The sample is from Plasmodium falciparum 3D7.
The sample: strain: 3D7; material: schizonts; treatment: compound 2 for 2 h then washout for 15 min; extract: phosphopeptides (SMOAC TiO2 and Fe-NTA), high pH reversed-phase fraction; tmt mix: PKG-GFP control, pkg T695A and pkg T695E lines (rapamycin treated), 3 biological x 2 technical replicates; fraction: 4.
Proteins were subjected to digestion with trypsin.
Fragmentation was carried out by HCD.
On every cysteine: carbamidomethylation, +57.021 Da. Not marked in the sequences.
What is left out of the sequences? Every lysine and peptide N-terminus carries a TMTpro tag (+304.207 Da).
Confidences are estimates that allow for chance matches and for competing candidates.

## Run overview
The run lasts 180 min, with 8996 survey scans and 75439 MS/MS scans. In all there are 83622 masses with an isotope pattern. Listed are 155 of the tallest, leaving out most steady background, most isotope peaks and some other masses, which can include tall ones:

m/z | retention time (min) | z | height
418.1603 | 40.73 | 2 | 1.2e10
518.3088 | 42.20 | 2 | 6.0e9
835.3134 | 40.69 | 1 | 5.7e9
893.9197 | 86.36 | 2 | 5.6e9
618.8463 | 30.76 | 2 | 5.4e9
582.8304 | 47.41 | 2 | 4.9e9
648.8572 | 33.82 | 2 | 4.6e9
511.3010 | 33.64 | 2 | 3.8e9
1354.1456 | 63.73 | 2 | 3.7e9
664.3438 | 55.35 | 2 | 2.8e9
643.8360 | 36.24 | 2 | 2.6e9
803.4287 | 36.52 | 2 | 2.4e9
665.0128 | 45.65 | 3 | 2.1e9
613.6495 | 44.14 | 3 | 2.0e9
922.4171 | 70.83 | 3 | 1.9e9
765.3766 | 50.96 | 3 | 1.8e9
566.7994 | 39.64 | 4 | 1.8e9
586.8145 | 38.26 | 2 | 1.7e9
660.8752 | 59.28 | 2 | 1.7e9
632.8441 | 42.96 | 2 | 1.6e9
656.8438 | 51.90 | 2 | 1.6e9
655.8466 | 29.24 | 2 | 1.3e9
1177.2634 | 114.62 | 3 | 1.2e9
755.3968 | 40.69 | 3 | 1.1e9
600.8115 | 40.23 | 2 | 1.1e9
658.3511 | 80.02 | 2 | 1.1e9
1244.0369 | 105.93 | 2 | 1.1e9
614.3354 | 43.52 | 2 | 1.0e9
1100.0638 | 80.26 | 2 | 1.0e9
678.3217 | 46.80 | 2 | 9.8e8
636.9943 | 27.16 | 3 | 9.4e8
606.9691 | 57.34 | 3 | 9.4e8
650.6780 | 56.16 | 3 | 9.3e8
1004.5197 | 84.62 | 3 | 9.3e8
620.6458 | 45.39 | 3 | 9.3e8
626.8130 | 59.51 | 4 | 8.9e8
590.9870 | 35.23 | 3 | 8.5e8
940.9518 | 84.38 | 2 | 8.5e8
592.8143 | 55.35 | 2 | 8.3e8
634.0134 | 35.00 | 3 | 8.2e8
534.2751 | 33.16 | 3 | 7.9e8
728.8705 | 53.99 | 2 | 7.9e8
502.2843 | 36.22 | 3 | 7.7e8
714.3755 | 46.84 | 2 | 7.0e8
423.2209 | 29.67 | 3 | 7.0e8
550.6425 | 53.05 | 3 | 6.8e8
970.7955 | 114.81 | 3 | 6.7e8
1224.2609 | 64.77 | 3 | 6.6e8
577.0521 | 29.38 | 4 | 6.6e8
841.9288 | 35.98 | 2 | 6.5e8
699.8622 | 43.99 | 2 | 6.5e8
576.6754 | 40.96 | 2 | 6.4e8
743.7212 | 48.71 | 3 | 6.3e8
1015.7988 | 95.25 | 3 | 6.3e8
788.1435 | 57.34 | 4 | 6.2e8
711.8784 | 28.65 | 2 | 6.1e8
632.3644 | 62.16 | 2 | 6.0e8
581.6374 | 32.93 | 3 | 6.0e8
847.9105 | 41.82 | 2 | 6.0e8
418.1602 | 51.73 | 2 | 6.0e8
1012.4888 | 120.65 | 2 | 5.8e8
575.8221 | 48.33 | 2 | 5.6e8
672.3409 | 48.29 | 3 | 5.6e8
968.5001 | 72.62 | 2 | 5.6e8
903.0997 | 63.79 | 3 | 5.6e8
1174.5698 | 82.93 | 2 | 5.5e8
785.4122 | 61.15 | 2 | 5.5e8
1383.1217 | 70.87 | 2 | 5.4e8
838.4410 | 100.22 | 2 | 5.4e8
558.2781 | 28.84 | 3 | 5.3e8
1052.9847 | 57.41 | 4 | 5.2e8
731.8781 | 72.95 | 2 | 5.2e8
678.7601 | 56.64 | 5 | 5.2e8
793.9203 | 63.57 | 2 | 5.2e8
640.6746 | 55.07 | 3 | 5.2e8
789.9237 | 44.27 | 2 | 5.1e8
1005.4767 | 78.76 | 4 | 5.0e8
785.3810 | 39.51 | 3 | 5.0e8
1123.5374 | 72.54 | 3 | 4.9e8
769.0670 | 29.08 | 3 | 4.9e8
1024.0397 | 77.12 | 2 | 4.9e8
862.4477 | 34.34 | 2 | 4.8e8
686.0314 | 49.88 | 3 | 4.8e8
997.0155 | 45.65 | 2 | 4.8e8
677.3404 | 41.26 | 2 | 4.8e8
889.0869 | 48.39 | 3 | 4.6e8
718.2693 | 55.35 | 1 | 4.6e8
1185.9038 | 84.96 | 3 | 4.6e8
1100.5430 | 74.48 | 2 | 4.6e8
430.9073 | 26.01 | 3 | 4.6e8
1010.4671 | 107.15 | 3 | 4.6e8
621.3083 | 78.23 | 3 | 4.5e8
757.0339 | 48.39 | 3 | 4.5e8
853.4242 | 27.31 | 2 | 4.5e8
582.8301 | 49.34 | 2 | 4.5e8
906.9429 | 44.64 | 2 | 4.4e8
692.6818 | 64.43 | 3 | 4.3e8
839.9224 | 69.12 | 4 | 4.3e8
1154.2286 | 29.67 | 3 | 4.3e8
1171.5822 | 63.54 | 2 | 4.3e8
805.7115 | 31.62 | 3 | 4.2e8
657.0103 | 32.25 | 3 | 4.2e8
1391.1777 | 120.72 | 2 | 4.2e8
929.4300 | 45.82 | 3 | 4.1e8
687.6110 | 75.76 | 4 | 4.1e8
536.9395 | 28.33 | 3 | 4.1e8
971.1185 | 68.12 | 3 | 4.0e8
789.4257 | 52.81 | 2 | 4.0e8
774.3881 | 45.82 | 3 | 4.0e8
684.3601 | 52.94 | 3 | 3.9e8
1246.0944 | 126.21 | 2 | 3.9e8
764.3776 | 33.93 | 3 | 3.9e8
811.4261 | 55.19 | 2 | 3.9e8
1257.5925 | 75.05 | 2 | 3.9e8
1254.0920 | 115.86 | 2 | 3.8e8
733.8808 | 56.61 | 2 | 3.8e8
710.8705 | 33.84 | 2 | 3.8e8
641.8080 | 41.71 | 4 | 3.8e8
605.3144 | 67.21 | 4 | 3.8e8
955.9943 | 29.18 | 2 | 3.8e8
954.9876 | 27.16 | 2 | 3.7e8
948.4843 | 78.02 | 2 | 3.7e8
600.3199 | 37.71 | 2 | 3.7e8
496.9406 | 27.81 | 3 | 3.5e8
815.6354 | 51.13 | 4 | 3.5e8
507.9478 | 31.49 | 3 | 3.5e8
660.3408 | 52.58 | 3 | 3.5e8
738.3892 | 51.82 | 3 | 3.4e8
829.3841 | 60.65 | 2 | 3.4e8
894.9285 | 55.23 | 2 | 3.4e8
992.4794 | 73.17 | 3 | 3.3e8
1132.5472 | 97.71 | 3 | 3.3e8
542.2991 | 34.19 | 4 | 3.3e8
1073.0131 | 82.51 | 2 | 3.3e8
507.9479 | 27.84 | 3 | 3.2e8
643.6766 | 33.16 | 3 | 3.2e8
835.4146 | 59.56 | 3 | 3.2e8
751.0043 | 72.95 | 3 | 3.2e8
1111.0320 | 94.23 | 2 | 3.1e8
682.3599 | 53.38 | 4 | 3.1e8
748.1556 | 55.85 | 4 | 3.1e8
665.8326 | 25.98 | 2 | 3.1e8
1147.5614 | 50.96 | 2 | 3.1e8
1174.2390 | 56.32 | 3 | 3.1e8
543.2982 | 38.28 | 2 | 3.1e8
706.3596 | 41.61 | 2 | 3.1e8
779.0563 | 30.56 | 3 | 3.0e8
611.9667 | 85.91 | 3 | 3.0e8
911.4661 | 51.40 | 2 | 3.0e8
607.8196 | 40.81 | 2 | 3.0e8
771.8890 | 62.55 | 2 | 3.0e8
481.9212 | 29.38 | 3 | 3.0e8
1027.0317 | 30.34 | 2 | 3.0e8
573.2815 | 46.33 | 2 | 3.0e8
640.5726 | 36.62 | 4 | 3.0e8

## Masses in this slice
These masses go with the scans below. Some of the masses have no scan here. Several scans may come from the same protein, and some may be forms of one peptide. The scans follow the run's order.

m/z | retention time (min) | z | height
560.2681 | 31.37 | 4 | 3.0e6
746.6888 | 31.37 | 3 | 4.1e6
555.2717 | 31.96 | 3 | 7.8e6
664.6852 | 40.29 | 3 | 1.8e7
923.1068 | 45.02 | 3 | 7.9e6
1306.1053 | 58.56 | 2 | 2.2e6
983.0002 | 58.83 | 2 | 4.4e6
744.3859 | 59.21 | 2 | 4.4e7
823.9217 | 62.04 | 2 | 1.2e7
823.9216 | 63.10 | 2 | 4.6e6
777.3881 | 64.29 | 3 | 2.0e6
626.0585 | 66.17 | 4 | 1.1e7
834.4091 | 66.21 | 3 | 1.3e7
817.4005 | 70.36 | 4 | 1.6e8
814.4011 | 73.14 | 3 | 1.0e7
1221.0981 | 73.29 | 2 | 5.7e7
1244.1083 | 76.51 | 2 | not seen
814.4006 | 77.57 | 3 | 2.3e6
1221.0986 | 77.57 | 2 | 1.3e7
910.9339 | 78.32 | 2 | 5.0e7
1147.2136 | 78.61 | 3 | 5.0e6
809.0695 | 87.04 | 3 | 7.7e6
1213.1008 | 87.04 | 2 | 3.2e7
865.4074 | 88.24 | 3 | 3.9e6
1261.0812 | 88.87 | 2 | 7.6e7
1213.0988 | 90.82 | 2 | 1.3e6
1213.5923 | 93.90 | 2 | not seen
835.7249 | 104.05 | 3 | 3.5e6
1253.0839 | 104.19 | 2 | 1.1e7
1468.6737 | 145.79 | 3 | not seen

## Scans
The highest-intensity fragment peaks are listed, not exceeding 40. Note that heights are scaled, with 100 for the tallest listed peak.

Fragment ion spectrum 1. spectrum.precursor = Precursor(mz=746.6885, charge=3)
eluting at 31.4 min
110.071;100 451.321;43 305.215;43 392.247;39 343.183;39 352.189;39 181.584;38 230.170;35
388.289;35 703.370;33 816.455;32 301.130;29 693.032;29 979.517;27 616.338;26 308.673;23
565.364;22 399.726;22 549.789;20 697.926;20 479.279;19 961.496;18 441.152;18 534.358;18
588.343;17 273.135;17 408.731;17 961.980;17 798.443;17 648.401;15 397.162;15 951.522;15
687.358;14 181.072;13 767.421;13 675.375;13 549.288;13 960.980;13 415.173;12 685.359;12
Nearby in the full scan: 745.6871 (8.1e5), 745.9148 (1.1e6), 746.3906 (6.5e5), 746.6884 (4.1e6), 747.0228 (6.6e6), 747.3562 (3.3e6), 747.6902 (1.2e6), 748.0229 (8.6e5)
Interpreted peaks:
  110.07 imm. H
  273.14 int YH-CO
  301.13 int YH
  305.22 cleaved tag
  308.67 b3 2+
  343.18 b4-H2O 2+
  352.19 b4 2+
  392.25 b1
  399.73 b5-H2O 2+
  408.73 b5 2+
  451.32 y1
  479.28 b2
  534.36 y2-CH4SO
  549.79 b7-H2O 2+
  588.34 a3
  616.34 b3
  648.40 y3-CH4SO
  675.38 a4
  685.36 b4-H2O
  703.37 b4
  798.44 b5-H2O
  816.46 b5
  951.52 a6
  979.52 b6
Possible sequences:
#1 SSHSLYHS[+79.9663]NENM[+15.9949]K, near certain, 98%

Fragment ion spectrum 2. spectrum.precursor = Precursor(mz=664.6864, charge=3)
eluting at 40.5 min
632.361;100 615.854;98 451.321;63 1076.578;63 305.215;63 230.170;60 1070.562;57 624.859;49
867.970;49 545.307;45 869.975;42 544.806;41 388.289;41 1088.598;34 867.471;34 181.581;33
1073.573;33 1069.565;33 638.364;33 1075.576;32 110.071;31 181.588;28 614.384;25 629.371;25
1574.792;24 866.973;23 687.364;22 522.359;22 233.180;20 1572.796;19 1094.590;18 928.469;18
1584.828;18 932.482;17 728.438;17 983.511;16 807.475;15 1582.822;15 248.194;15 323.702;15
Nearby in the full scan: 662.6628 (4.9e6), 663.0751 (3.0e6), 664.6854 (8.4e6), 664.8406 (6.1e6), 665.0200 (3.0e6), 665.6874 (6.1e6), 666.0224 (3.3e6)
Interpreted peaks:
  305.22 cleaved tag
  323.70 b3 2+
  451.32 y1
  522.36 y2
  544.81 b7 2+
  545.31 b7 2+ isotope
  629.37 b3-NH3
  728.44 b4-NH3
  1088.60 b7
Possible sequences:
#1 ANRVVEDSQS[+79.9663]AK, likely, 75%
#2 ANRVVEDS[+79.9663]QSAK, long shot, 15%
Too few site-determining ions to place the modification firmly.

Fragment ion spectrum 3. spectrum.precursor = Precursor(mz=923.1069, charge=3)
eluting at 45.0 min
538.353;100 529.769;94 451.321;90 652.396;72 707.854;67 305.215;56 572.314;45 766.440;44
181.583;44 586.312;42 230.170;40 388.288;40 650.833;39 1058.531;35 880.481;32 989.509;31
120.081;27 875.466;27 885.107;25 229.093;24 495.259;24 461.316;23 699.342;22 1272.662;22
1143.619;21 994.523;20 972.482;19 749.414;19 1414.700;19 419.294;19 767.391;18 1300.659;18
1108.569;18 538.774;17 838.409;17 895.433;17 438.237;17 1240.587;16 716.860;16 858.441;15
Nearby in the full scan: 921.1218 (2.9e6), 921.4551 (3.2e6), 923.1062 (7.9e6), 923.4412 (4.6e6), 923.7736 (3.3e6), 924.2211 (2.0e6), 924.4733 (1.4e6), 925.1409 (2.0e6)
Interpreted peaks:
  120.08 imm. F
  229.09 int NN
  305.22 cleaved tag
  438.24 b5 2+
  451.32 y1
  461.32 b1
  495.26 b6 2+
  529.77 b7-H3PO4 2+
  538.35 y2
  586.31 b8-H3PO4 2+
  650.83 b9-H3PO4 2+
  652.40 y3
  707.85 b10-H3PO4 2+
  749.41 y4-NH3
  766.44 y4
  838.41 b12-H3PO4 2+
  858.44 b5-NH3
  875.47 b5
  880.48 y5
  895.43 b13-H3PO4 2+
  972.48 b6-NH3
  989.51 b6
  994.52 y6
  1058.53 b7-H3PO4
  1108.57 y7
  1300.66 b9-H3PO4
  1414.70 b10-H3PO4
Possible sequences:
#1 REGNNNS[+79.9663]LENFNNNNNSK, near certain, 99%

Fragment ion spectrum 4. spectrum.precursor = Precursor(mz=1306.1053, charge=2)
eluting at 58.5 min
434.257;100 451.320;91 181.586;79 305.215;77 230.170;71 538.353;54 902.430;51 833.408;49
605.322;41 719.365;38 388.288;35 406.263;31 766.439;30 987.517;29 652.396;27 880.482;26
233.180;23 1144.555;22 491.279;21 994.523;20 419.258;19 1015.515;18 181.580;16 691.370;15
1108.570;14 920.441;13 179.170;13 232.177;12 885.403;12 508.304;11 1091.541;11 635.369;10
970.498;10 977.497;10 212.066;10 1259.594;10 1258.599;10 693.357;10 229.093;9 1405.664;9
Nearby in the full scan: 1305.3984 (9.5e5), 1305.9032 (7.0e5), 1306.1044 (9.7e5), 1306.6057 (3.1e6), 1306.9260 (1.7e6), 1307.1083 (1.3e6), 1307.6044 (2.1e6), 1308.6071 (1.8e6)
Against scan 3, this peptide measures about 156.10 Da lighter. Shared peaks include scan 3's y1, y2, y3, y4, y5, y6 and y7. Shifted by that mass: scan 3's b5 to 719.37 (b4 here), b6 to 833.41 (b5 here).
Interpreted peaks:
  229.09 int NN
  305.22 cleaved tag
  406.26 a1
  434.26 b1
  451.32 y1
  491.28 b2
  538.35 y2
  605.32 b3
  635.37 y3-NH3
  652.40 y3
  691.37 a4
  719.37 b4
  766.44 y4
  833.41 b5
  880.48 y5
  902.43 b6-H3PO4
  977.50 y6-NH3
  994.52 y6
  1015.52 b7-H3PO4
  1091.54 y7-NH3
  1108.57 y7
  1144.56 b8-H3PO4
  1258.60 b9-H3PO4
  1259.59 b9-H3PO4 isotope
  1405.66 b10-H3PO4
Possible sequences:
#1 EGNNNS[+79.9663]LENFNNNNNSK, near certain, 99%

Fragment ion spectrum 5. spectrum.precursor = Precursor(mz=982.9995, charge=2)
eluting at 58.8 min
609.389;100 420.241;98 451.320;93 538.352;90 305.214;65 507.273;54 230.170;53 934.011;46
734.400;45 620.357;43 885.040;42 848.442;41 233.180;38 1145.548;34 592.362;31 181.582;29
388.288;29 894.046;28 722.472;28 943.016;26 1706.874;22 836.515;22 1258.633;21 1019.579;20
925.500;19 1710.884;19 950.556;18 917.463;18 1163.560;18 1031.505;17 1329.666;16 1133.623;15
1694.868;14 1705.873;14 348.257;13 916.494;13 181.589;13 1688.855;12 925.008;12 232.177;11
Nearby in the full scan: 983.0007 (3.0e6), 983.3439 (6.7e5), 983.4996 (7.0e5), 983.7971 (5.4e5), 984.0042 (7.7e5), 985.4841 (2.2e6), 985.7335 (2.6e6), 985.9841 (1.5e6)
Interpreted peaks:
  305.21 cleaved tag
  420.24 b1
  451.32 y1
  507.27 b2
  538.35 y2
  592.36 a3
  609.39 y3
  620.36 b3
  722.47 y4
  734.40 b4
  836.52 y5
  848.44 b5
  917.46 b6-H3PO4
  934.01 p-H3PO4 2+
  950.56 y6
  1019.58 y7-H3PO4
  1031.51 b7-H3PO4
  1133.62 y8-H3PO4
  1145.55 b8-H3PO4
  1258.63 b9-H3PO4
  1329.67 b10-H3PO4
Possible sequences:
#1 DSLNNS[+79.9663]NNIASK, near certain, 99%

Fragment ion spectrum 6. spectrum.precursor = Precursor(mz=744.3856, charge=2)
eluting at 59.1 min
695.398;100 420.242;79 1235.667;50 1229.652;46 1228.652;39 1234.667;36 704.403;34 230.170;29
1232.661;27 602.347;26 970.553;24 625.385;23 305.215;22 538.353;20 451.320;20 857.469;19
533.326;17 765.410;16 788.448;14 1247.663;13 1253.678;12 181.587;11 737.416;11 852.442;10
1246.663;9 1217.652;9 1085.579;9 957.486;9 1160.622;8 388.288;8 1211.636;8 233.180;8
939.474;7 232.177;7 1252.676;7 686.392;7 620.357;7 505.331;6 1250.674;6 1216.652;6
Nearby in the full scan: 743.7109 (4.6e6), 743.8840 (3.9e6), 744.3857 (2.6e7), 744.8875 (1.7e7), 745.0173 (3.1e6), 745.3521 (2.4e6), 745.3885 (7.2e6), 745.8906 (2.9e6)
Interpreted peaks:
  305.22 cleaved tag
  420.24 b1
  451.32 y1
  505.33 a2
  533.33 b2
  538.35 y2
  602.35 b3-H3PO4
  625.39 y3
  695.40 p-H3PO4 2+
  765.41 b4-H3PO4
  788.45 y4
  852.44 b5-H3PO4
  857.47 y5-H3PO4
  939.47 b6-H3PO4
  970.55 y6-H3PO4
Possible sequences:
#1 DIS[+79.9663]YSSK, near certain, 99%

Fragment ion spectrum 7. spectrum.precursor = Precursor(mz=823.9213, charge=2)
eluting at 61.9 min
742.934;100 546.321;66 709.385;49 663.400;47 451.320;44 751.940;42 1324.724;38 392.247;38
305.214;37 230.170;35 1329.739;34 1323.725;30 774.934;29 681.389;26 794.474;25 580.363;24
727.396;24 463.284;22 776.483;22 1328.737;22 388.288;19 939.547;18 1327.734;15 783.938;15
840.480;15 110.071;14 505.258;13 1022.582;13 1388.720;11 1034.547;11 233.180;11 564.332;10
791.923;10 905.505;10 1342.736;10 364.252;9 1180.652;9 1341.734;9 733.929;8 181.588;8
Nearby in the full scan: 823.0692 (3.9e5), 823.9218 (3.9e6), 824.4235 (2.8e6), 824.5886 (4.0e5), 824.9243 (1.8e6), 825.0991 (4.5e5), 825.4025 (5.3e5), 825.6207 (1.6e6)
Interpreted peaks:
  305.21 cleaved tag
  364.25 a1
  392.25 b1
  451.32 y1
  463.28 b2
  546.32 b3-H3PO4
  580.36 y2
  663.40 y3-CH4SO
  709.39 b4-H3PO4
  727.40 y3
  774.93 p-H3PO4 2+
  776.48 y4-CH4SO
  791.92 p-CH4SO 2+
  840.48 y4
  939.55 y5-CH4SO
Possible sequences:
#1 SAT[+79.9663]YIM[+15.9949]EK, very likely, 95%

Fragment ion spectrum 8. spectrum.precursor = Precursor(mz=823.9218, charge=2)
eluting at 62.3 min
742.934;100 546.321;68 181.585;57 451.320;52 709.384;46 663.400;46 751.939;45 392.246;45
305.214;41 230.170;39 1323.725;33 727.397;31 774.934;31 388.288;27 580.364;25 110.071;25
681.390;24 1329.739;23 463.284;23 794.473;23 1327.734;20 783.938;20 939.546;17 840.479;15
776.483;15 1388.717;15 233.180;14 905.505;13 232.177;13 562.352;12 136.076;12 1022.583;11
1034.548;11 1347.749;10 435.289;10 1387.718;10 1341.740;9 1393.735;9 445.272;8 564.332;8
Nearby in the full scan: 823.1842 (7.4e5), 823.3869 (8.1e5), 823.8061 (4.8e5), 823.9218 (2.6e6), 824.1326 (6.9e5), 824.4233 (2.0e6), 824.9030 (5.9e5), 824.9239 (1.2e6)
The same precursor as scan 7 and at about the same time. The peaks in common include that scan's b1, b2, y1, y2, y3 and y4.
Interpreted peaks:
  136.08 imm. Y
  305.21 cleaved tag
  392.25 b1
  435.29 a2
  445.27 b2-H2O
  451.32 y1
  463.28 b2
  546.32 b3-H3PO4
  562.35 y2-H2O
  580.36 y2
  663.40 y3-CH4SO
  709.38 b4-H3PO4
  727.40 y3
  774.93 p-H3PO4 2+
  776.48 y4-CH4SO
  840.48 y4
  939.55 y5-CH4SO
Possible sequences:
#1 SAT[+79.9663]YIM[+15.9949]EK, near certain, 98%

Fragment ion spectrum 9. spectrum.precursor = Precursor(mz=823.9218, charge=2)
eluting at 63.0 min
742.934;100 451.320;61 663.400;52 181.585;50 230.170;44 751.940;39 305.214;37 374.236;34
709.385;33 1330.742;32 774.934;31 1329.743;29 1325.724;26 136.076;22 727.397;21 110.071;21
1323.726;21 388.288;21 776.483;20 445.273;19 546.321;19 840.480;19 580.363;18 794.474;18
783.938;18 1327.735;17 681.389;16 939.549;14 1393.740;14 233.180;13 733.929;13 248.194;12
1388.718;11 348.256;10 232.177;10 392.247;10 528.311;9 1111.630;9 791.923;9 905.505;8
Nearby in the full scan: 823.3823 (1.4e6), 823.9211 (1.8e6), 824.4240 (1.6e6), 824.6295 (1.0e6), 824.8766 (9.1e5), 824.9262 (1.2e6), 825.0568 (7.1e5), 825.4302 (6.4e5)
Same precursor as scan 8. Shared peaks include that scan's b1, y1, y2, y3 and y4.
Interpreted peaks:
  136.08 imm. Y
  305.21 cleaved tag
  392.25 b1
  445.27 b2-H2O
  451.32 y1
  546.32 b3-H3PO4
  580.36 y2
  663.40 y3-CH4SO
  709.39 b4-H3PO4
  727.40 y3
  774.93 p-H3PO4 2+
  776.48 y4-CH4SO
  791.92 p-CH4SO 2+
  840.48 y4
  939.55 y5-CH4SO
Possible sequences:
#1 SAT[+79.9663]YIM[+15.9949]EK, likely, 75%
#2 S[+79.9663]ATYIM[+15.9949]EK, long shot, 20%
Too few site-determining ions to place the modification firmly.

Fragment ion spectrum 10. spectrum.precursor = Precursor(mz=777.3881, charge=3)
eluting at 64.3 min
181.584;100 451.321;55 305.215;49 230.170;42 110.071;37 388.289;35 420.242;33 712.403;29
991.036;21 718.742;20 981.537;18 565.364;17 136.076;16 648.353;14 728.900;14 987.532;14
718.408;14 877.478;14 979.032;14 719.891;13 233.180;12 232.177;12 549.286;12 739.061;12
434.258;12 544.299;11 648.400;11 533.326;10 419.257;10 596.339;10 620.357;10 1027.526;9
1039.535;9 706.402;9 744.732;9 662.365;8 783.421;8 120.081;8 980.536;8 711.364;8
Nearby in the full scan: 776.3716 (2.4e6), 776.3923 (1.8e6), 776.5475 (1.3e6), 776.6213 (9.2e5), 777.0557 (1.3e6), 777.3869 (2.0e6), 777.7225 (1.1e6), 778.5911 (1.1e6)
Interpreted peaks:
  136.08 imm. Y
  305.22 cleaved tag
  420.24 b1
  451.32 y1
  533.33 b2
  565.36 y2
  620.36 b3
  648.40 y3-H3PO4
  744.73 p-H3PO4 3+
  783.42 b4
Possible sequences:
#1 DISYS[+79.9663]SKDT[+79.9663]NK, toss-up, 40%
#2 DISYSS[+79.9663]KDT[+79.9663]NK, long shot, 35%
#3 DISYS[+79.9663]S[+79.9663]KDTNK, long shot, 10%
Too few site-determining ions to place the modification firmly.

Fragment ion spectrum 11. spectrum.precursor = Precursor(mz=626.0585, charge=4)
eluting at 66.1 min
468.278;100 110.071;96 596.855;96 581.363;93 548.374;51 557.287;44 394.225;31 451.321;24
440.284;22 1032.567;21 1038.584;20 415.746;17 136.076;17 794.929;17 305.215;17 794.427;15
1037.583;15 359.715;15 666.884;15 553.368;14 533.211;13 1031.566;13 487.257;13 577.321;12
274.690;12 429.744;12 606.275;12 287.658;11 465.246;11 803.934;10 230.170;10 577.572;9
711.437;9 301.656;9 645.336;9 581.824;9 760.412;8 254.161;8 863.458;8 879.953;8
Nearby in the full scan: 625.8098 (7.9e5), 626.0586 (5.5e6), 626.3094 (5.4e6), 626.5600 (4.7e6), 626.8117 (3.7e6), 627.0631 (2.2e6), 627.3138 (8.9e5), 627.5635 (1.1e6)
Interpreted peaks:
  110.07 imm. H
  136.08 imm. Y
  254.16 int PR
  274.69 y2 2+
  305.22 cleaved tag
  359.72 b3 2+
  394.23 b4-H3PO4 2+
  429.74 b5-H3PO4 2+
  440.28 a1
  451.32 y1
  468.28 b1
  487.26 b6-H3PO4 2+
  548.37 y2
  553.37 a2
  581.36 b2
  596.86 y7 2+
  606.28 b8-H3PO4 2+
  645.34 int PREVY
  666.88 y9-H3PO4 2+
  711.44 y3
Possible sequences:
#1 YIHS[+79.9663]ADGT[+79.9663]PREVYPK, near certain, 99%

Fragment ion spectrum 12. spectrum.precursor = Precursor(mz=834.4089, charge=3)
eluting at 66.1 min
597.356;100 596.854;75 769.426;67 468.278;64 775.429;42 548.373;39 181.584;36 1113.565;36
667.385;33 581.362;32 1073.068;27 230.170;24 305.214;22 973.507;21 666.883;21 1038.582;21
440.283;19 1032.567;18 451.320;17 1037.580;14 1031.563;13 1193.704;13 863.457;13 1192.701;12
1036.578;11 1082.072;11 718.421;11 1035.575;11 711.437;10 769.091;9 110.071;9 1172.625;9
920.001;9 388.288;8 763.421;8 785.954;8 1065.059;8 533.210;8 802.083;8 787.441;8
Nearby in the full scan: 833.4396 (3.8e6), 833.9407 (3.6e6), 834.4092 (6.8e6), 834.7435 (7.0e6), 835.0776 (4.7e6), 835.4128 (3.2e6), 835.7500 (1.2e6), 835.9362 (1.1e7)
Same neutral mass as scan 11, at another charge and at about the same time. Recurring here: scan 11's b1, b2, y1, y2, y3 and y7 2+.
Interpreted peaks:
  110.07 imm. H
  305.21 cleaved tag
  440.28 a1
  451.32 y1
  468.28 b1
  548.37 y2
  581.36 b2
  596.85 y7 2+
  597.36 y7 2+ isotope
  666.88 y9-H3PO4 2+
  667.39 y9-H3PO4 2+ isotope
  711.44 y3
  718.42 b3
  787.44 b4-H3PO4
  973.51 b6-H3PO4
  1192.70 y7
  1193.70 y7 isotope
Possible sequences:
#1 YIHS[+79.9663]ADGT[+79.9663]PREVYPK, near certain, 99%

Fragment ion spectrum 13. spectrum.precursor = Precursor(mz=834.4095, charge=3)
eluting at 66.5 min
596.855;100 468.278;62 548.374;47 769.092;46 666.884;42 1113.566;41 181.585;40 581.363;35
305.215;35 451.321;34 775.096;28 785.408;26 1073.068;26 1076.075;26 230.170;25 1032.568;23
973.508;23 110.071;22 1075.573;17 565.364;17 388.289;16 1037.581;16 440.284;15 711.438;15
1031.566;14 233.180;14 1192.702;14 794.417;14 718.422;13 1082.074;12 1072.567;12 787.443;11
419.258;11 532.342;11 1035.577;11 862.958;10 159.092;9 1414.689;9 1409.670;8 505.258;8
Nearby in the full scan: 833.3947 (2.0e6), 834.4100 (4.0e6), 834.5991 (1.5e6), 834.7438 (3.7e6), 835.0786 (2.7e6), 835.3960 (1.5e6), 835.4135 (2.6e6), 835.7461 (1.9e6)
Same neutral mass as scan 11, in a different charge state and at about the same time. Shared peaks include scan 11's b1, b2, y1, y2, y3 and y7 2+.
Interpreted peaks:
  110.07 imm. H
  305.22 cleaved tag
  440.28 a1
  451.32 y1
  468.28 b1
  548.37 y2
  581.36 b2
  596.86 y7 2+
  666.88 y9-H3PO4 2+
  711.44 y3
  718.42 b3
  787.44 b4-H3PO4
  973.51 b6-H3PO4
  1192.70 y7
Possible sequences:
#1 YIHS[+79.9663]ADGT[+79.9663]PREVYPK, near certain, 99%

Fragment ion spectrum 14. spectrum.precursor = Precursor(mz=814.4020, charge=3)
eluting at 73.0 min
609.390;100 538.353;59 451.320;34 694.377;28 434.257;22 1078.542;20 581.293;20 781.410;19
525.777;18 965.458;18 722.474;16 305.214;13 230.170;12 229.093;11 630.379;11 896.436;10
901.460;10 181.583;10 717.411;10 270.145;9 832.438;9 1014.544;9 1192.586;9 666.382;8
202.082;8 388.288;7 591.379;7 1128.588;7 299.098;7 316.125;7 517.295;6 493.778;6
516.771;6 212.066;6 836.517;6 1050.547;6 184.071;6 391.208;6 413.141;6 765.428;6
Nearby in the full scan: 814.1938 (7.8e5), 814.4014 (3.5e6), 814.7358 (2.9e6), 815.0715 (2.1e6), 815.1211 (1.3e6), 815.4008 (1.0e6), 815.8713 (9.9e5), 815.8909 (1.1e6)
Compared with scan 5, the neutral mass is about 476.20 Da heavier. Recurring here: scan 5's y1, y2, y3, y4 and y5. Moved by the same mass: that scan's b1 to 896.44 (b5 here).
Interpreted peaks:
  184.07 int NS-H2O
  202.08 int NS
  229.09 int NN
  305.21 cleaved tag
  316.13 int NNS
  434.26 b1
  451.32 y1
  517.30 b2-CH4SO
  538.35 y2
  581.29 b2
  591.38 y3-H2O
  609.39 y3
  630.38 b3-CH4SO
  666.38 a3
  694.38 b3
  717.41 b4-CH4SO
  722.47 y4
  781.41 b4
  832.44 b5-CH4SO
  836.52 y5
  896.44 b5
  965.46 b6-H3PO4
  1078.54 b7-H3PO4
  1192.59 b8-H3PO4
Possible sequences:
#1 EM[+15.9949]LSDS[+79.9663]LNNSNNIASK, very likely, 90%
#2 EM[+15.9949]LSDSLNNS[+79.9663]NNIASK, long shot, 10%
Too few site-determining ions to place the modification firmly.

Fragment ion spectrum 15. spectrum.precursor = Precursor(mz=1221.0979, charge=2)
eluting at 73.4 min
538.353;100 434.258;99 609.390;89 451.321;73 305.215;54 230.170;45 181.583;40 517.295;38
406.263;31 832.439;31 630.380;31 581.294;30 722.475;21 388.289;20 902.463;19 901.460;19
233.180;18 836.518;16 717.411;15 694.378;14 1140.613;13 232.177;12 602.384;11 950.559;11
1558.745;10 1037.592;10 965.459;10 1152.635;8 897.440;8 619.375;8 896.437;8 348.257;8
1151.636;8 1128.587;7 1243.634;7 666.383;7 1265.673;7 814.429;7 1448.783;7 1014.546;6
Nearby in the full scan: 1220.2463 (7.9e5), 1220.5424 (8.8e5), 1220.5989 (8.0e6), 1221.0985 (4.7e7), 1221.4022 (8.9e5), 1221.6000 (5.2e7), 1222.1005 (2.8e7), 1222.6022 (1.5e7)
Same neutral mass as scan 14, at another charge and at about the same time. Recurring here: scan 14's b2, b3, b5, y1, y2, y3, y4 and y5.
Interpreted peaks:
  305.22 cleaved tag
  406.26 a1
  434.26 b1
  451.32 y1
  517.30 b2-CH4SO
  538.35 y2
  581.29 b2
  609.39 y3
  630.38 b3-CH4SO
  666.38 a3
  694.38 b3
  717.41 b4-CH4SO
  722.48 y4
  832.44 b5-CH4SO
  836.52 y5
  896.44 b5
  897.44 b5 isotope
  950.56 y6
  965.46 b6-H3PO4
  1037.59 y7
  1151.64 y8
  1152.64 y8 isotope
  1265.67 y9
Possible sequences:
#1 EM[+15.9949]LSDS[+79.9663]LNNSNNIASK, very likely, 85%
#2 EM[+15.9949]LS[+79.9663]DSLNNSNNIASK, long shot, 15%
Too few site-determining ions to place the modification firmly.

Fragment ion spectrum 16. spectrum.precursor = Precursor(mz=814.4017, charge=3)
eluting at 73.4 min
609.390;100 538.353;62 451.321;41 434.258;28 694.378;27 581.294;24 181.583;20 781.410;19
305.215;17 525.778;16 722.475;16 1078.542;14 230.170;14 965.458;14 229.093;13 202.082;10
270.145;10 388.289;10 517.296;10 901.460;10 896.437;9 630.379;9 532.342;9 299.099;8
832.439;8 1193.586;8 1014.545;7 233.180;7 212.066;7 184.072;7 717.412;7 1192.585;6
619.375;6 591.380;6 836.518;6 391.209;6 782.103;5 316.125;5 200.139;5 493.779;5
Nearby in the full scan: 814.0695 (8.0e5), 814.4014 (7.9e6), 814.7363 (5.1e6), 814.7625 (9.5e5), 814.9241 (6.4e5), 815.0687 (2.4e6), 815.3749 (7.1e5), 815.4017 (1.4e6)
The same precursor as scan 14 and at about the same time. Recurring here: that scan's b3, b4, b5, y1, y2, y3, y4 and y5.
Interpreted peaks:
  184.07 int NS-H2O
  202.08 int NS
  229.09 int NN
  305.22 cleaved tag
  316.13 int NNS
  434.26 b1
  451.32 y1
  517.30 b2-CH4SO
  538.35 y2
  581.29 b2
  591.38 y3-H2O
  609.39 y3
  630.38 b3-CH4SO
  694.38 b3
  717.41 b4-CH4SO
  722.48 y4
  781.41 b4
  832.44 b5-CH4SO
  836.52 y5
  896.44 b5
  965.46 b6-H3PO4
  1078.54 b7-H3PO4
  1192.59 b8-H3PO4
  1193.59 b8-H3PO4 isotope
Possible sequences:
#1 EM[+15.9949]LSDS[+79.9663]LNNSNNIASK, very likely, 90%
#2 EM[+15.9949]LSDSLNNS[+79.9663]NNIASK, long shot, 10%
Too few site-determining ions to place the modification firmly.

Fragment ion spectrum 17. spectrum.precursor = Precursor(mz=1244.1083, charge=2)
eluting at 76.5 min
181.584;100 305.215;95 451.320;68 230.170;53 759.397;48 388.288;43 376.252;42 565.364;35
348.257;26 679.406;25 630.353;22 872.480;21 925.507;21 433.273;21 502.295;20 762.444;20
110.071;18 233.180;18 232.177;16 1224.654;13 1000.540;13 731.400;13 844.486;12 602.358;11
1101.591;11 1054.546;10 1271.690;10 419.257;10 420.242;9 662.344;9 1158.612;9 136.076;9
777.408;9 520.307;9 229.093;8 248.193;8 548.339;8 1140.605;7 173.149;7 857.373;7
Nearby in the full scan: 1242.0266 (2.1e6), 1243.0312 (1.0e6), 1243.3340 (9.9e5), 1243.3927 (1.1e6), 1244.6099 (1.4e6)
Interpreted peaks:
  136.08 imm. Y
  229.09 int NN
  305.22 cleaved tag
  348.26 a1
  376.25 b1
  433.27 b2
  451.32 y1
  502.30 b3-H3PO4
  548.34 y2-NH3
  565.36 y2
  630.35 b4-H3PO4
  679.41 y3
  762.44 y4-CH4SO
  857.37 b5
  872.48 b6-H3PO4
  925.51 y5-CH4SO
  1000.54 b7-H3PO4
  1054.55 y6-CH4SO
  1101.59 b8-H3PO4
  1158.61 b9-H3PO4
  1224.65 y8-CH4SO
  1271.69 b10-H3PO4
Possible sequences:
#1 AGS[+79.9663]QEIQTGIEYM[+15.9949]NNK, near certain, 98%

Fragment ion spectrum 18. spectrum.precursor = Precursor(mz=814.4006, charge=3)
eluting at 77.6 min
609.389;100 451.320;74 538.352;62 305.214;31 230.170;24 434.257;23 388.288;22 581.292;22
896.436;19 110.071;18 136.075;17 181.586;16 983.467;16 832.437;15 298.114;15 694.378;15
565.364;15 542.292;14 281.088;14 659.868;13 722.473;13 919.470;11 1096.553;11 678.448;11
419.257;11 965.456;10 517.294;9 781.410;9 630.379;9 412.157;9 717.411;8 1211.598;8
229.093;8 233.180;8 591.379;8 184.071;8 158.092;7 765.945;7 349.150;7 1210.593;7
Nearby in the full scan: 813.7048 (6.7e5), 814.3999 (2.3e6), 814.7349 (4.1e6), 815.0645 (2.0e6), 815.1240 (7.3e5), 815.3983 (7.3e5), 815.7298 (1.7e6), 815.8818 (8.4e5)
Same neutral mass as scan 15, in a different charge state, but 4 min later. A modification may sit on another residue here, which would move the fragments between the two sites. Shared peaks include scan 15's b1, b2, b3, b5, y1, y2, y3 and y4.
Interpreted peaks:
  229.09 int NN
  305.21 cleaved tag
  434.26 b1
  451.32 y1
  517.29 b2-CH4SO
  538.35 y2
  581.29 b2
  591.38 y3-H2O
  609.39 y3
  630.38 b3-CH4SO
  694.38 b3
  717.41 b4-CH4SO
  722.47 y4
  781.41 b4
  832.44 b5-CH4SO
  896.44 b5
  919.47 b6-CH4SO
  965.46 b6-H2O
  983.47 b6
  1096.55 b7
  1210.59 b8
  1211.60 b8 isotope
Possible sequences:
#1 EM[+15.9949]LSDSLNNS[+79.9663]NNIASK, near certain, 99%

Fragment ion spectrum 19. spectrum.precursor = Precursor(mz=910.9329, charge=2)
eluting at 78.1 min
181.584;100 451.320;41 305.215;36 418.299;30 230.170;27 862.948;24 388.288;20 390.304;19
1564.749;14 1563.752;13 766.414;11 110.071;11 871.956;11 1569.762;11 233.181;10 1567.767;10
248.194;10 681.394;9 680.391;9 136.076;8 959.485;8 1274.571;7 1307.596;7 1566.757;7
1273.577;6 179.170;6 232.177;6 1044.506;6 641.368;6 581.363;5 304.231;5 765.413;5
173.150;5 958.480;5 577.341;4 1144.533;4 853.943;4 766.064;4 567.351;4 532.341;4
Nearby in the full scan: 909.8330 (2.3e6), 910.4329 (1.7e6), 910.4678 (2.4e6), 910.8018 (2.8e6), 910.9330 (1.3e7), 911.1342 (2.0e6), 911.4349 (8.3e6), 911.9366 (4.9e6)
Interpreted peaks:
  136.08 imm. Y
  305.22 cleaved tag
  390.30 a1
  418.30 b1
  451.32 y1
  581.36 b2
  680.39 y3
  765.41 b4-H3PO4
  958.48 y5
Possible sequences:
#1 LYS[+79.9663]DYDNDK, near certain, 98%

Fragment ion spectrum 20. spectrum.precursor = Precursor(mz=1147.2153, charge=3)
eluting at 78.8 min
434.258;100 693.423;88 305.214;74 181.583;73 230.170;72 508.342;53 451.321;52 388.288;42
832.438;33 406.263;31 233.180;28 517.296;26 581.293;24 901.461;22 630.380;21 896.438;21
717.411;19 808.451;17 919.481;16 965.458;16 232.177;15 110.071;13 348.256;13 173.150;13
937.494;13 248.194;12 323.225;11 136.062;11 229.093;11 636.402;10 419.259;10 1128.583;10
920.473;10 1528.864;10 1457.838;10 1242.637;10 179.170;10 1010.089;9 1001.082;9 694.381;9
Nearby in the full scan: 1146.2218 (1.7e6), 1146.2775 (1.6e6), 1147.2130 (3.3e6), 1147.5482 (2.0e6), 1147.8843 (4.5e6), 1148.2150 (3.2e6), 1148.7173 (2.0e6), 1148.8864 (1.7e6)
Interpreted peaks:
  229.09 int NN
  305.21 cleaved tag
  406.26 a1
  434.26 b1
  451.32 y1
  508.34 y2
  517.30 b2-CH4SO
  581.29 b2
  630.38 b3-CH4SO
  636.40 y3
  693.42 y4
  694.38 b3
  717.41 b4-CH4SO
  808.45 y5
  832.44 b5-CH4SO
  896.44 b5
  919.48 y6-H2O
  920.47 y6-NH3
  937.49 y6
  965.46 b6-H3PO4
Possible sequences:
#1 EM[+15.9949]LSDS[+79.9663]LNNS[+79.9663]NNIASKEDGQGK, toss-up, 45%
#2 EM[+15.9949]LSDS[+79.9663]LNNSNNIAS[+79.9663]KEDGQGK, toss-up, 40%
#3 EM[+15.9949]LSDSLNNS[+79.9663]NNIAS[+79.9663]KEDGQGK, long shot, 5%
Too few site-determining ions to place the modification firmly.

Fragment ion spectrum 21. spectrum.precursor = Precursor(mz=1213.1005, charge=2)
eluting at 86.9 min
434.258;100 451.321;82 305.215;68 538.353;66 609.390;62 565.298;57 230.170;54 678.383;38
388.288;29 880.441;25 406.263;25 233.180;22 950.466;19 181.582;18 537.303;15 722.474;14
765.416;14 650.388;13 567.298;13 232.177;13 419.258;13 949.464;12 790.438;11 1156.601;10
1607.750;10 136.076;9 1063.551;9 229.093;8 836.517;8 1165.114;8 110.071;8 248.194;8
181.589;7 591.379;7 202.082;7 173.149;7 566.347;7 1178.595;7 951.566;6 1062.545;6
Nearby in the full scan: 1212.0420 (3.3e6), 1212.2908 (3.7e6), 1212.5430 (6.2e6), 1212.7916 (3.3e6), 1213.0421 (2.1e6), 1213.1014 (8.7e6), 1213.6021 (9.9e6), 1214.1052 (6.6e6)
Against scan 18, this peptide measures about 15.99 Da lighter. Recurring here: that scan's b1, y1, y2, y3 and y4. Moved by the same mass: scan 18's b2 to 565.30, b3 to 678.38, b4 to 765.42, b5 to 880.44.
Interpreted peaks:
  202.08 int NS
  229.09 int NN
  305.22 cleaved tag
  406.26 a1
  434.26 b1
  451.32 y1
  537.30 a2
  538.35 y2
  565.30 b2
  591.38 y3-H2O
  609.39 y3
  650.39 a3
  678.38 b3
  722.47 y4
  765.42 b4
  836.52 y5
  880.44 b5
  949.46 b6-H3PO4
  1062.55 b7-H3PO4
Possible sequences:
#1 EMLSDS[+79.9663]LNNSNNIASK, likely, 65%
#2 EMLSDSLNNS[+79.9663]NNIASK, long shot, 30%
Too few site-determining ions to place the modification firmly.

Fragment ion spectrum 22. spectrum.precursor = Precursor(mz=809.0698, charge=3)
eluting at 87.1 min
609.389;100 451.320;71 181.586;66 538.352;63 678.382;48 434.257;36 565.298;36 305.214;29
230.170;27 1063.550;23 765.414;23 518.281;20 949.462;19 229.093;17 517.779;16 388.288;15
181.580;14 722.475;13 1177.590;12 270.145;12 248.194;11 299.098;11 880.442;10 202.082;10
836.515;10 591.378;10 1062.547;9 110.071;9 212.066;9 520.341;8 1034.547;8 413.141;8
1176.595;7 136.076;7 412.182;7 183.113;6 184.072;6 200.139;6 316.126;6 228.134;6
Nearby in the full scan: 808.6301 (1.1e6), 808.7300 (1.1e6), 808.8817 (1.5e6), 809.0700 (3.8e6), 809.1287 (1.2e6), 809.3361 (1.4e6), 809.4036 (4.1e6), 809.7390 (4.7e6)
Compared with scan 18, the neutral mass is about 15.99 Da lighter. Recurring here: scan 18's b1, y1, y2, y3 and y4. Shifted by that mass: scan 18's b2 to 565.30, b3 to 678.38, b4 to 765.41, b5 to 880.44.
Interpreted peaks:
  184.07 int NS-H2O
  200.14 int LN-CO
  202.08 int NS
  228.13 int LN
  229.09 int NN
  305.21 cleaved tag
  316.13 int NNS
  434.26 b1
  451.32 y1
  520.34 y2-H2O
  538.35 y2
  565.30 b2
  591.38 y3-H2O
  609.39 y3
  678.38 b3
  722.48 y4
  765.41 b4
  836.52 y5
  880.44 b5
  949.46 b6-H3PO4
  1062.55 b7-H3PO4
  1176.60 b8-H3PO4
Possible sequences:
#1 EMLSDS[+79.9663]LNNSNNIASK, very likely, 85%
#2 EMLSDSLNNS[+79.9663]NNIASK, long shot, 10%
Too few site-determining ions to place the modification firmly.

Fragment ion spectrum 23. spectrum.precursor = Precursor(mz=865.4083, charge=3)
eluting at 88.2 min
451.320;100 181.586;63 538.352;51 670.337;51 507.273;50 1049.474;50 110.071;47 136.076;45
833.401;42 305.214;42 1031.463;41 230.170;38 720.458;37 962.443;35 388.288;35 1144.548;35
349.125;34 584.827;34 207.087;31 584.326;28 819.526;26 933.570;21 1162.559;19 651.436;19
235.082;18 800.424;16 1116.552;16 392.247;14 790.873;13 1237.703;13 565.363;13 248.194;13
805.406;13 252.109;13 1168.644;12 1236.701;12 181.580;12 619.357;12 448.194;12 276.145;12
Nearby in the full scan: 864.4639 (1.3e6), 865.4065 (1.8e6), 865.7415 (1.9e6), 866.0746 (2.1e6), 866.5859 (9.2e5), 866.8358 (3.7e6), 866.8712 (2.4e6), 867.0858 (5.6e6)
Interpreted peaks:
  110.07 imm. H
  136.08 imm. Y
  252.11 int HN
  305.21 cleaved tag
  392.25 b1
  451.32 y1
  507.27 b2
  538.35 y2
  651.44 y3
  670.34 b3
  720.46 y4-H3PO4
  800.42 y4-H2O
  805.41 a4
  819.53 y5-H3PO4
  833.40 b4
  933.57 y6-H3PO4
  962.44 b5
  1031.46 b6-H2O
  1049.47 b6
  1144.55 b7-H2O
  1162.56 b7
Possible sequences:
#1 SDYYESIPS[+79.9663]HNVS[+79.9663]LSK, near certain, 99%

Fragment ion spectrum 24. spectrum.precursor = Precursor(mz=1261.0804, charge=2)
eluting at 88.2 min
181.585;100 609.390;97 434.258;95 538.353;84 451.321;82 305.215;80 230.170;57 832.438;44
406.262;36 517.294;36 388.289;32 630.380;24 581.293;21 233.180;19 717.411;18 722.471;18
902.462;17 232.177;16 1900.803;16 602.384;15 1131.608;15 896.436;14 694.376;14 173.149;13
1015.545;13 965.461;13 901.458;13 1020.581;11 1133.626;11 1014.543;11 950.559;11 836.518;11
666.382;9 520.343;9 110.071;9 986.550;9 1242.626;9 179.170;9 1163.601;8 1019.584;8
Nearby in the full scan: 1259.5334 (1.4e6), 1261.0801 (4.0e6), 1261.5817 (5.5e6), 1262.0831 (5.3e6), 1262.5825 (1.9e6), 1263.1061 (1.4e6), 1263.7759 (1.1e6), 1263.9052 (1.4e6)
Relative to scan 14, the neutral mass is about 79.96 Da heavier. Recurring here: that scan's b2, b3, b5, y1, y2, y3, y4 and y5.
Interpreted peaks:
  305.22 cleaved tag
  406.26 a1
  434.26 b1
  451.32 y1
  517.29 b2-CH4SO
  520.34 y2-H2O
  538.35 y2
  581.29 b2
  609.39 y3
  630.38 b3-CH4SO
  666.38 a3
  694.38 b3
  717.41 b4-CH4SO
  722.47 y4
  832.44 b5-CH4SO
  836.52 y5
  896.44 b5
  950.56 y6
  965.46 b6-H3PO4
  1019.58 y7-H3PO4
  1133.63 y8-H3PO4
Possible sequences:
#1 EM[+15.9949]LSDS[+79.9663]LNNS[+79.9663]NNIASK, very likely, 95%

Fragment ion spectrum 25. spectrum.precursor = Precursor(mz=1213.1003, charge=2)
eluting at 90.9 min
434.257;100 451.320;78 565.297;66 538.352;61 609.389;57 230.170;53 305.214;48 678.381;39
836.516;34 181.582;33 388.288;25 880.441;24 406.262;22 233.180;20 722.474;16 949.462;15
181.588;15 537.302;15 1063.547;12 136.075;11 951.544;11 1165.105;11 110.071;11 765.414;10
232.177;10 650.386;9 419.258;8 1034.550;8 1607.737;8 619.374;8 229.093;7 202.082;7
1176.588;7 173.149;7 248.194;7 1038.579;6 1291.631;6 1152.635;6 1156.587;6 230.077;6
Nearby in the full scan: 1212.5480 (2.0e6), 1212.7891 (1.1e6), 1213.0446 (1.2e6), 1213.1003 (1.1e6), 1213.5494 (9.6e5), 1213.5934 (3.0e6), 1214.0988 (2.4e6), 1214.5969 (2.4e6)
The same neutral mass as scan 22, in a different charge state, but 4 min later. The peaks in common include scan 22's b3, b4, b5, y1, y2, y3, y4 and y5.
Interpreted peaks:
  202.08 int NS
  229.09 int NN
  305.21 cleaved tag
  406.26 a1
  434.26 b1
  451.32 y1
  537.30 a2
  538.35 y2
  565.30 b2
  609.39 y3
  650.39 a3
  678.38 b3
  722.47 y4
  765.41 b4
  836.52 y5
  880.44 b5
  949.46 b6-H3PO4
  1176.59 b8-H3PO4
Possible sequences:
#1 EMLSDS[+79.9663]LNNSNNIASK, likely, 75%
#2 EMLSDSLNNS[+79.9663]NNIASK, long shot, 20%
Too few site-determining ions to place the modification firmly.

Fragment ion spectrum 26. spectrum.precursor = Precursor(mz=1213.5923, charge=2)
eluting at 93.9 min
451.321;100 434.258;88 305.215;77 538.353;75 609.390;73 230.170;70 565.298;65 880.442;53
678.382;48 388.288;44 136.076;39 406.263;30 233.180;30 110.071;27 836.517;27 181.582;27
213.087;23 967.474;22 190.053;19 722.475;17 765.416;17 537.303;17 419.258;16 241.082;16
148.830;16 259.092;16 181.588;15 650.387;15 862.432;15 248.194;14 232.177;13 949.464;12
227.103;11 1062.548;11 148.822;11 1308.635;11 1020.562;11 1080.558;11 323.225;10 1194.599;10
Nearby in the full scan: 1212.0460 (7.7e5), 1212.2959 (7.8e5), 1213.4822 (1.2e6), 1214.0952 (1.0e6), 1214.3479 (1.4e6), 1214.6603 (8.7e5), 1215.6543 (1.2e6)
Relative to scan 22, the neutral mass is about 0.98 Da heavier. Shared peaks include scan 22's b3, b4, b5, y1, y2, y3, y4 and y5.
Interpreted peaks:
  305.22 cleaved tag
  406.26 a1
  434.26 b1
  451.32 y1
  537.30 a2
  538.35 y2
  565.30 b2
  609.39 y3
  650.39 a3
  678.38 b3
  722.48 y4
  765.42 b4
  836.52 y5
  862.43 b5-H2O
  880.44 b5
  949.46 b6-H2O
  967.47 b6
  1020.56 y7-H3PO4
  1062.55 b7-H2O
  1080.56 b7
  1194.60 b8
  1308.64 b9
Possible sequences:
#1 EMLSDSLNNS[+79.9663]N[+0.9840]NIASK, very likely, 85%
#2 something else, long shot, 15%

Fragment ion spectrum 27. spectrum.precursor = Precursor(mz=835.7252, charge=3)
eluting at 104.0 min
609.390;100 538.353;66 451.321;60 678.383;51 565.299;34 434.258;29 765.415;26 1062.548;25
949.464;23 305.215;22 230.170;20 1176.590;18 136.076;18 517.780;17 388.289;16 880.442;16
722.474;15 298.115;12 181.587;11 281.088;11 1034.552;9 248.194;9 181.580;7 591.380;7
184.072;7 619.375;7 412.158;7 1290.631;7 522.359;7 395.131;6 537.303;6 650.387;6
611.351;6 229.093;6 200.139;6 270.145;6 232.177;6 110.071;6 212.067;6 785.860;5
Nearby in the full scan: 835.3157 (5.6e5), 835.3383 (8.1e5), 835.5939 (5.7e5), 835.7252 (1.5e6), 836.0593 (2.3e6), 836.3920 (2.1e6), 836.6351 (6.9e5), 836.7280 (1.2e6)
Against scan 22, this peptide measures about 79.97 Da heavier. The peaks in common include scan 22's b2, b3, b4, b5, y1, y2, y3 and y4.
Interpreted peaks:
  229.09 int NN
  281.09 int S[+79.9663]L
  305.22 cleaved tag
  395.13 int S[+79.9663]LN
  434.26 b1
  451.32 y1
  537.30 a2
  538.35 y2
  565.30 b2
  591.38 y3-H2O
  609.39 y3
  650.39 a3
  678.38 b3
  722.47 y4
  765.42 b4
  880.44 b5
  949.46 b6-H3PO4
  1062.55 b7-H3PO4
  1176.59 b8-H3PO4
  1290.63 b9-H3PO4
Possible sequences:
#1 EMLSDS[+79.9663]LNNS[+79.9663]NNIASK, near certain, 99%

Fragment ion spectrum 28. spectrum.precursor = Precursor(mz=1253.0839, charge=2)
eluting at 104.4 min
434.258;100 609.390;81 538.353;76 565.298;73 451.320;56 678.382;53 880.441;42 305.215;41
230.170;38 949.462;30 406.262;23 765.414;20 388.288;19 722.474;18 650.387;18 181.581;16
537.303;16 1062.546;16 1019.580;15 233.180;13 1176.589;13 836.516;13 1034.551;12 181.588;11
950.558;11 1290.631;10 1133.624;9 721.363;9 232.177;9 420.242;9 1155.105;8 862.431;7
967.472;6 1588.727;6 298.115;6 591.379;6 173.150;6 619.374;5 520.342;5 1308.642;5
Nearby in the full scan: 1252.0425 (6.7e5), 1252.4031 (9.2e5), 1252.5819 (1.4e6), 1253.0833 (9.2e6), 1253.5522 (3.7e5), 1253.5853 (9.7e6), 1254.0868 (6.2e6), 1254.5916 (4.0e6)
Same neutral mass as scan 27, at another charge and at about the same time. The peaks in common include that scan's b2, b3, b4, b5, y1, y2, y3 and y4.
Interpreted peaks:
  305.22 cleaved tag
  406.26 a1
  434.26 b1
  451.32 y1
  520.34 y2-H2O
  537.30 a2
  538.35 y2
  565.30 b2
  591.38 y3-H2O
  609.39 y3
  650.39 a3
  678.38 b3
  722.47 y4
  765.41 b4
  836.52 y5
  862.43 b5-H2O
  880.44 b5
  949.46 b6-H3PO4
  950.56 y6
  1019.58 y7-H3PO4
  1062.55 b7-H3PO4
  1133.62 y8-H3PO4
  1176.59 b8-H3PO4
  1290.63 b9-H3PO4
Possible sequences:
#1 EMLSDS[+79.9663]LNNS[+79.9663]NNIASK, near certain, 99%

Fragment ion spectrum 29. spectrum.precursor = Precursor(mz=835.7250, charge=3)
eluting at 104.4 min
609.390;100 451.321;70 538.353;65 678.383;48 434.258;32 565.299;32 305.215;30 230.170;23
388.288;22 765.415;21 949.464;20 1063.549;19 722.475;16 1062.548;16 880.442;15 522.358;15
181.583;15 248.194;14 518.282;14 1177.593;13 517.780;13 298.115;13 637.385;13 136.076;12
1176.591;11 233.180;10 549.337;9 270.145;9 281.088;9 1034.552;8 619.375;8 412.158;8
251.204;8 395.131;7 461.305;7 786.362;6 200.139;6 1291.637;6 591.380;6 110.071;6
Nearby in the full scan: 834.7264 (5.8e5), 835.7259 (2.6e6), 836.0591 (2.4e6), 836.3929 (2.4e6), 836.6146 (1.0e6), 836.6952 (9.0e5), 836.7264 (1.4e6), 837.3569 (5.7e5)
Same neutral mass as scan 28, in a different charge state and at about the same time. The peaks in common include scan 28's b2, b3, b4, b5, y1, y2, y3 and y4.
Interpreted peaks:
  281.09 int S[+79.9663]L
  305.22 cleaved tag
  395.13 int S[+79.9663]LN
  434.26 b1
  451.32 y1
  538.35 y2
  565.30 b2
  591.38 y3-H2O
  609.39 y3
  678.38 b3
  722.48 y4
  765.42 b4
  880.44 b5
  949.46 b6-H3PO4
  1062.55 b7-H3PO4
  1063.55 b7-H3PO4 isotope
  1176.59 b8-H3PO4
  1177.59 b8-H3PO4 isotope
Possible sequences:
#1 EMLSDS[+79.9663]LNNS[+79.9663]NNIASK, near certain, 99%

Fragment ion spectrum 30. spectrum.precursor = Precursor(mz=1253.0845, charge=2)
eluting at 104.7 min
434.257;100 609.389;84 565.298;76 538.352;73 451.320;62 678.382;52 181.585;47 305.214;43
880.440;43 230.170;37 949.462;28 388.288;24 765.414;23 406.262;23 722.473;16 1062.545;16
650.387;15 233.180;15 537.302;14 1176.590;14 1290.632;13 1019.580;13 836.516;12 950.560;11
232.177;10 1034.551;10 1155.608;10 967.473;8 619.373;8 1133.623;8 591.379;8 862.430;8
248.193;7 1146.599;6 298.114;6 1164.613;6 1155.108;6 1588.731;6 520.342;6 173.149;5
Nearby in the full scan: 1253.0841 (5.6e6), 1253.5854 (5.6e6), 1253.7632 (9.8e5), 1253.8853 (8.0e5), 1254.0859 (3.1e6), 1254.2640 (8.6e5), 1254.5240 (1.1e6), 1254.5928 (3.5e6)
The same neutral mass as scan 27, in a different charge state. Recurring here: that scan's b2, b3, b4, b5, y1, y2, y3 and y4.
Interpreted peaks:
  305.21 cleaved tag
  406.26 a1
  434.26 b1
  451.32 y1
  520.34 y2-H2O
  537.30 a2
  538.35 y2
  565.30 b2
  591.38 y3-H2O
  609.39 y3
  650.39 a3
  678.38 b3
  722.47 y4
  765.41 b4
  836.52 y5
  862.43 b5-H2O
  880.44 b5
  949.46 b6-H3PO4
  950.56 y6
  1019.58 y7-H3PO4
  1062.55 b7-H3PO4
  1133.62 y8-H3PO4
  1176.59 b8-H3PO4
  1290.63 b9-H3PO4
Possible sequences:
#1 EMLSDS[+79.9663]LNNS[+79.9663]NNIASK, near certain, 99%

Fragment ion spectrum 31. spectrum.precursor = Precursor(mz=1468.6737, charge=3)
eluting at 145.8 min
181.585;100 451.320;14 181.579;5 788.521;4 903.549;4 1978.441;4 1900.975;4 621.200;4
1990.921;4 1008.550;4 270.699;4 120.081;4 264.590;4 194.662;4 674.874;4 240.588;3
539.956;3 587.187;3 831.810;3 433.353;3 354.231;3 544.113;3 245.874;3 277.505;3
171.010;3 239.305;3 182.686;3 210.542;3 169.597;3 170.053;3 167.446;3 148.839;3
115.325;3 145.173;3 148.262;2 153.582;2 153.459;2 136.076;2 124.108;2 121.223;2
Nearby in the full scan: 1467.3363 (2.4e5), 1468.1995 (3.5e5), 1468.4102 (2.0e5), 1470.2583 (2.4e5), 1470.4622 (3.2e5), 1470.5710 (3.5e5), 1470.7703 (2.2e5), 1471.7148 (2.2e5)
Interpreted peaks: none made
Possible sequences: unassigned

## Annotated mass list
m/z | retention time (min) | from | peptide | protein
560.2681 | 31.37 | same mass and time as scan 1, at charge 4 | SSHSLYHS[+79.9663]NENM[+15.9949]K | Major facilitator superfamily domain-containing protein, putative (Q8I2Z2)
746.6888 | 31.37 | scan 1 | SSHSLYHS[+79.9663]NENM[+15.9949]K | Major facilitator superfamily domain-containing protein, putative (Q8I2Z2)
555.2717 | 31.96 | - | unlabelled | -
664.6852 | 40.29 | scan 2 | ANRVVEDSQS[+79.9663]AK (site uncertain) | Eukaryotic translation initiation factor 3 subunit C (Q8I5Y3)
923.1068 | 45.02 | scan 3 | REGNNNS[+79.9663]LENFNNNNNSK | Major facilitator superfamily domain-containing protein, putative (Q8I2Z2)
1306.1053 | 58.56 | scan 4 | EGNNNS[+79.9663]LENFNNNNNSK | Major facilitator superfamily domain-containing protein, putative (Q8I2Z2)
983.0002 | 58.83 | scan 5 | DSLNNS[+79.9663]NNIASK | Eukaryotic translation initiation factor 3 subunit C (Q8I5Y3)
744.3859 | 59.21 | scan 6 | DIS[+79.9663]YSSK | Major facilitator superfamily domain-containing protein, putative (Q8I2Z2)
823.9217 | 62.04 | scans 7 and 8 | SAT[+79.9663]YIM[+15.9949]EK | Major facilitator superfamily domain-containing protein, putative (Q8I2Z2)
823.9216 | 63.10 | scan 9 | SAT[+79.9663]YIM[+15.9949]EK (site uncertain) | Major facilitator superfamily domain-containing protein, putative (Q8I2Z2)
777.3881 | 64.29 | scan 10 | DISYS[+79.9663]SKDT[+79.9663]NK (site uncertain) | Major facilitator superfamily domain-containing protein, putative (Q8I2Z2)
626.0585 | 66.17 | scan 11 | YIHS[+79.9663]ADGT[+79.9663]PREVYPK | Major facilitator superfamily domain-containing protein, putative (Q8I2Z2)
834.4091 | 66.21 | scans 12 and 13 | YIHS[+79.9663]ADGT[+79.9663]PREVYPK | Major facilitator superfamily domain-containing protein, putative (Q8I2Z2)
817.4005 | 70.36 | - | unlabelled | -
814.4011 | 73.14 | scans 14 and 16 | EM[+15.9949]LSDS[+79.9663]LNNSNNIASK (site uncertain) | Eukaryotic translation initiation factor 3 subunit C (Q8I5Y3)
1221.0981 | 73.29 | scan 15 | EM[+15.9949]LSDS[+79.9663]LNNSNNIASK (site uncertain) | Eukaryotic translation initiation factor 3 subunit C (Q8I5Y3)
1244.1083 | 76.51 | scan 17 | AGS[+79.9663]QEIQTGIEYM[+15.9949]NNK | Major facilitator superfamily domain-containing protein, putative (Q8I2Z2)
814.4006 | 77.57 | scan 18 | EM[+15.9949]LSDSLNNS[+79.9663]NNIASK | Eukaryotic translation initiation factor 3 subunit C (Q8I5Y3)
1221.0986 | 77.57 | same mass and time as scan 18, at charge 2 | EM[+15.9949]LSDSLNNS[+79.9663]NNIASK | Eukaryotic translation initiation factor 3 subunit C (Q8I5Y3)
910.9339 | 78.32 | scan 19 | LYS[+79.9663]DYDNDK | Major facilitator superfamily domain-containing protein, putative (Q8I2Z2)
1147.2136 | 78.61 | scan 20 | EM[+15.9949]LSDS[+79.9663]LNNS[+79.9663]NNIASKEDGQGK (site uncertain) | Eukaryotic translation initiation factor 3 subunit C (Q8I5Y3)
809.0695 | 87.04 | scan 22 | EMLSDS[+79.9663]LNNSNNIASK (site uncertain) | Eukaryotic translation initiation factor 3 subunit C (Q8I5Y3)
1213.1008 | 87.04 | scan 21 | EMLSDS[+79.9663]LNNSNNIASK (site uncertain) | Eukaryotic translation initiation factor 3 subunit C (Q8I5Y3)
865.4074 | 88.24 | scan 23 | SDYYESIPS[+79.9663]HNVS[+79.9663]LSK | Major facilitator superfamily domain-containing protein, putative (Q8I2Z2)
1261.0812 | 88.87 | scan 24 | EM[+15.9949]LSDS[+79.9663]LNNS[+79.9663]NNIASK | Eukaryotic translation initiation factor 3 subunit C (Q8I5Y3)
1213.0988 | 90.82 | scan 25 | EMLSDS[+79.9663]LNNSNNIASK (site uncertain) | Eukaryotic translation initiation factor 3 subunit C (Q8I5Y3)
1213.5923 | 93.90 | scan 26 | EMLSDSLNNS[+79.9663]N[+0.9840]NIASK | Eukaryotic translation initiation factor 3 subunit C (Q8I5Y3)
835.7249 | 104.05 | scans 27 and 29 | EMLSDS[+79.9663]LNNS[+79.9663]NNIASK | Eukaryotic translation initiation factor 3 subunit C (Q8I5Y3)
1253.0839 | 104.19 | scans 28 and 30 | EMLSDS[+79.9663]LNNS[+79.9663]NNIASK | Eukaryotic translation initiation factor 3 subunit C (Q8I5Y3)
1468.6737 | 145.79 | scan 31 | unlabelled | -

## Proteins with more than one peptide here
- Scans 1, 3, 4, 6, 7, 8, 9, 10, 11, 12, 13, 17, 19 and 23: 10 peptides of Major facilitator superfamily domain-containing protein, putative (PF3D7_0916000, Q8I2Z2). These scans cover residues 66-80, 102-117, 164-176, 472-480, 508-525, 621-636, 1097-1107 and 1136-1143 of its 1379 residues.
- Scans 2, 5, 14, 15, 16, 18, 20, 21, 22, 24, 25, 26, 27, 28, 29 and 30: 4 peptides of Eukaryotic translation initiation factor 3 subunit C (PF3D7_1206200, Q8I5Y3). These scans cover residues 323-334 and 555-576 of its 984 residues.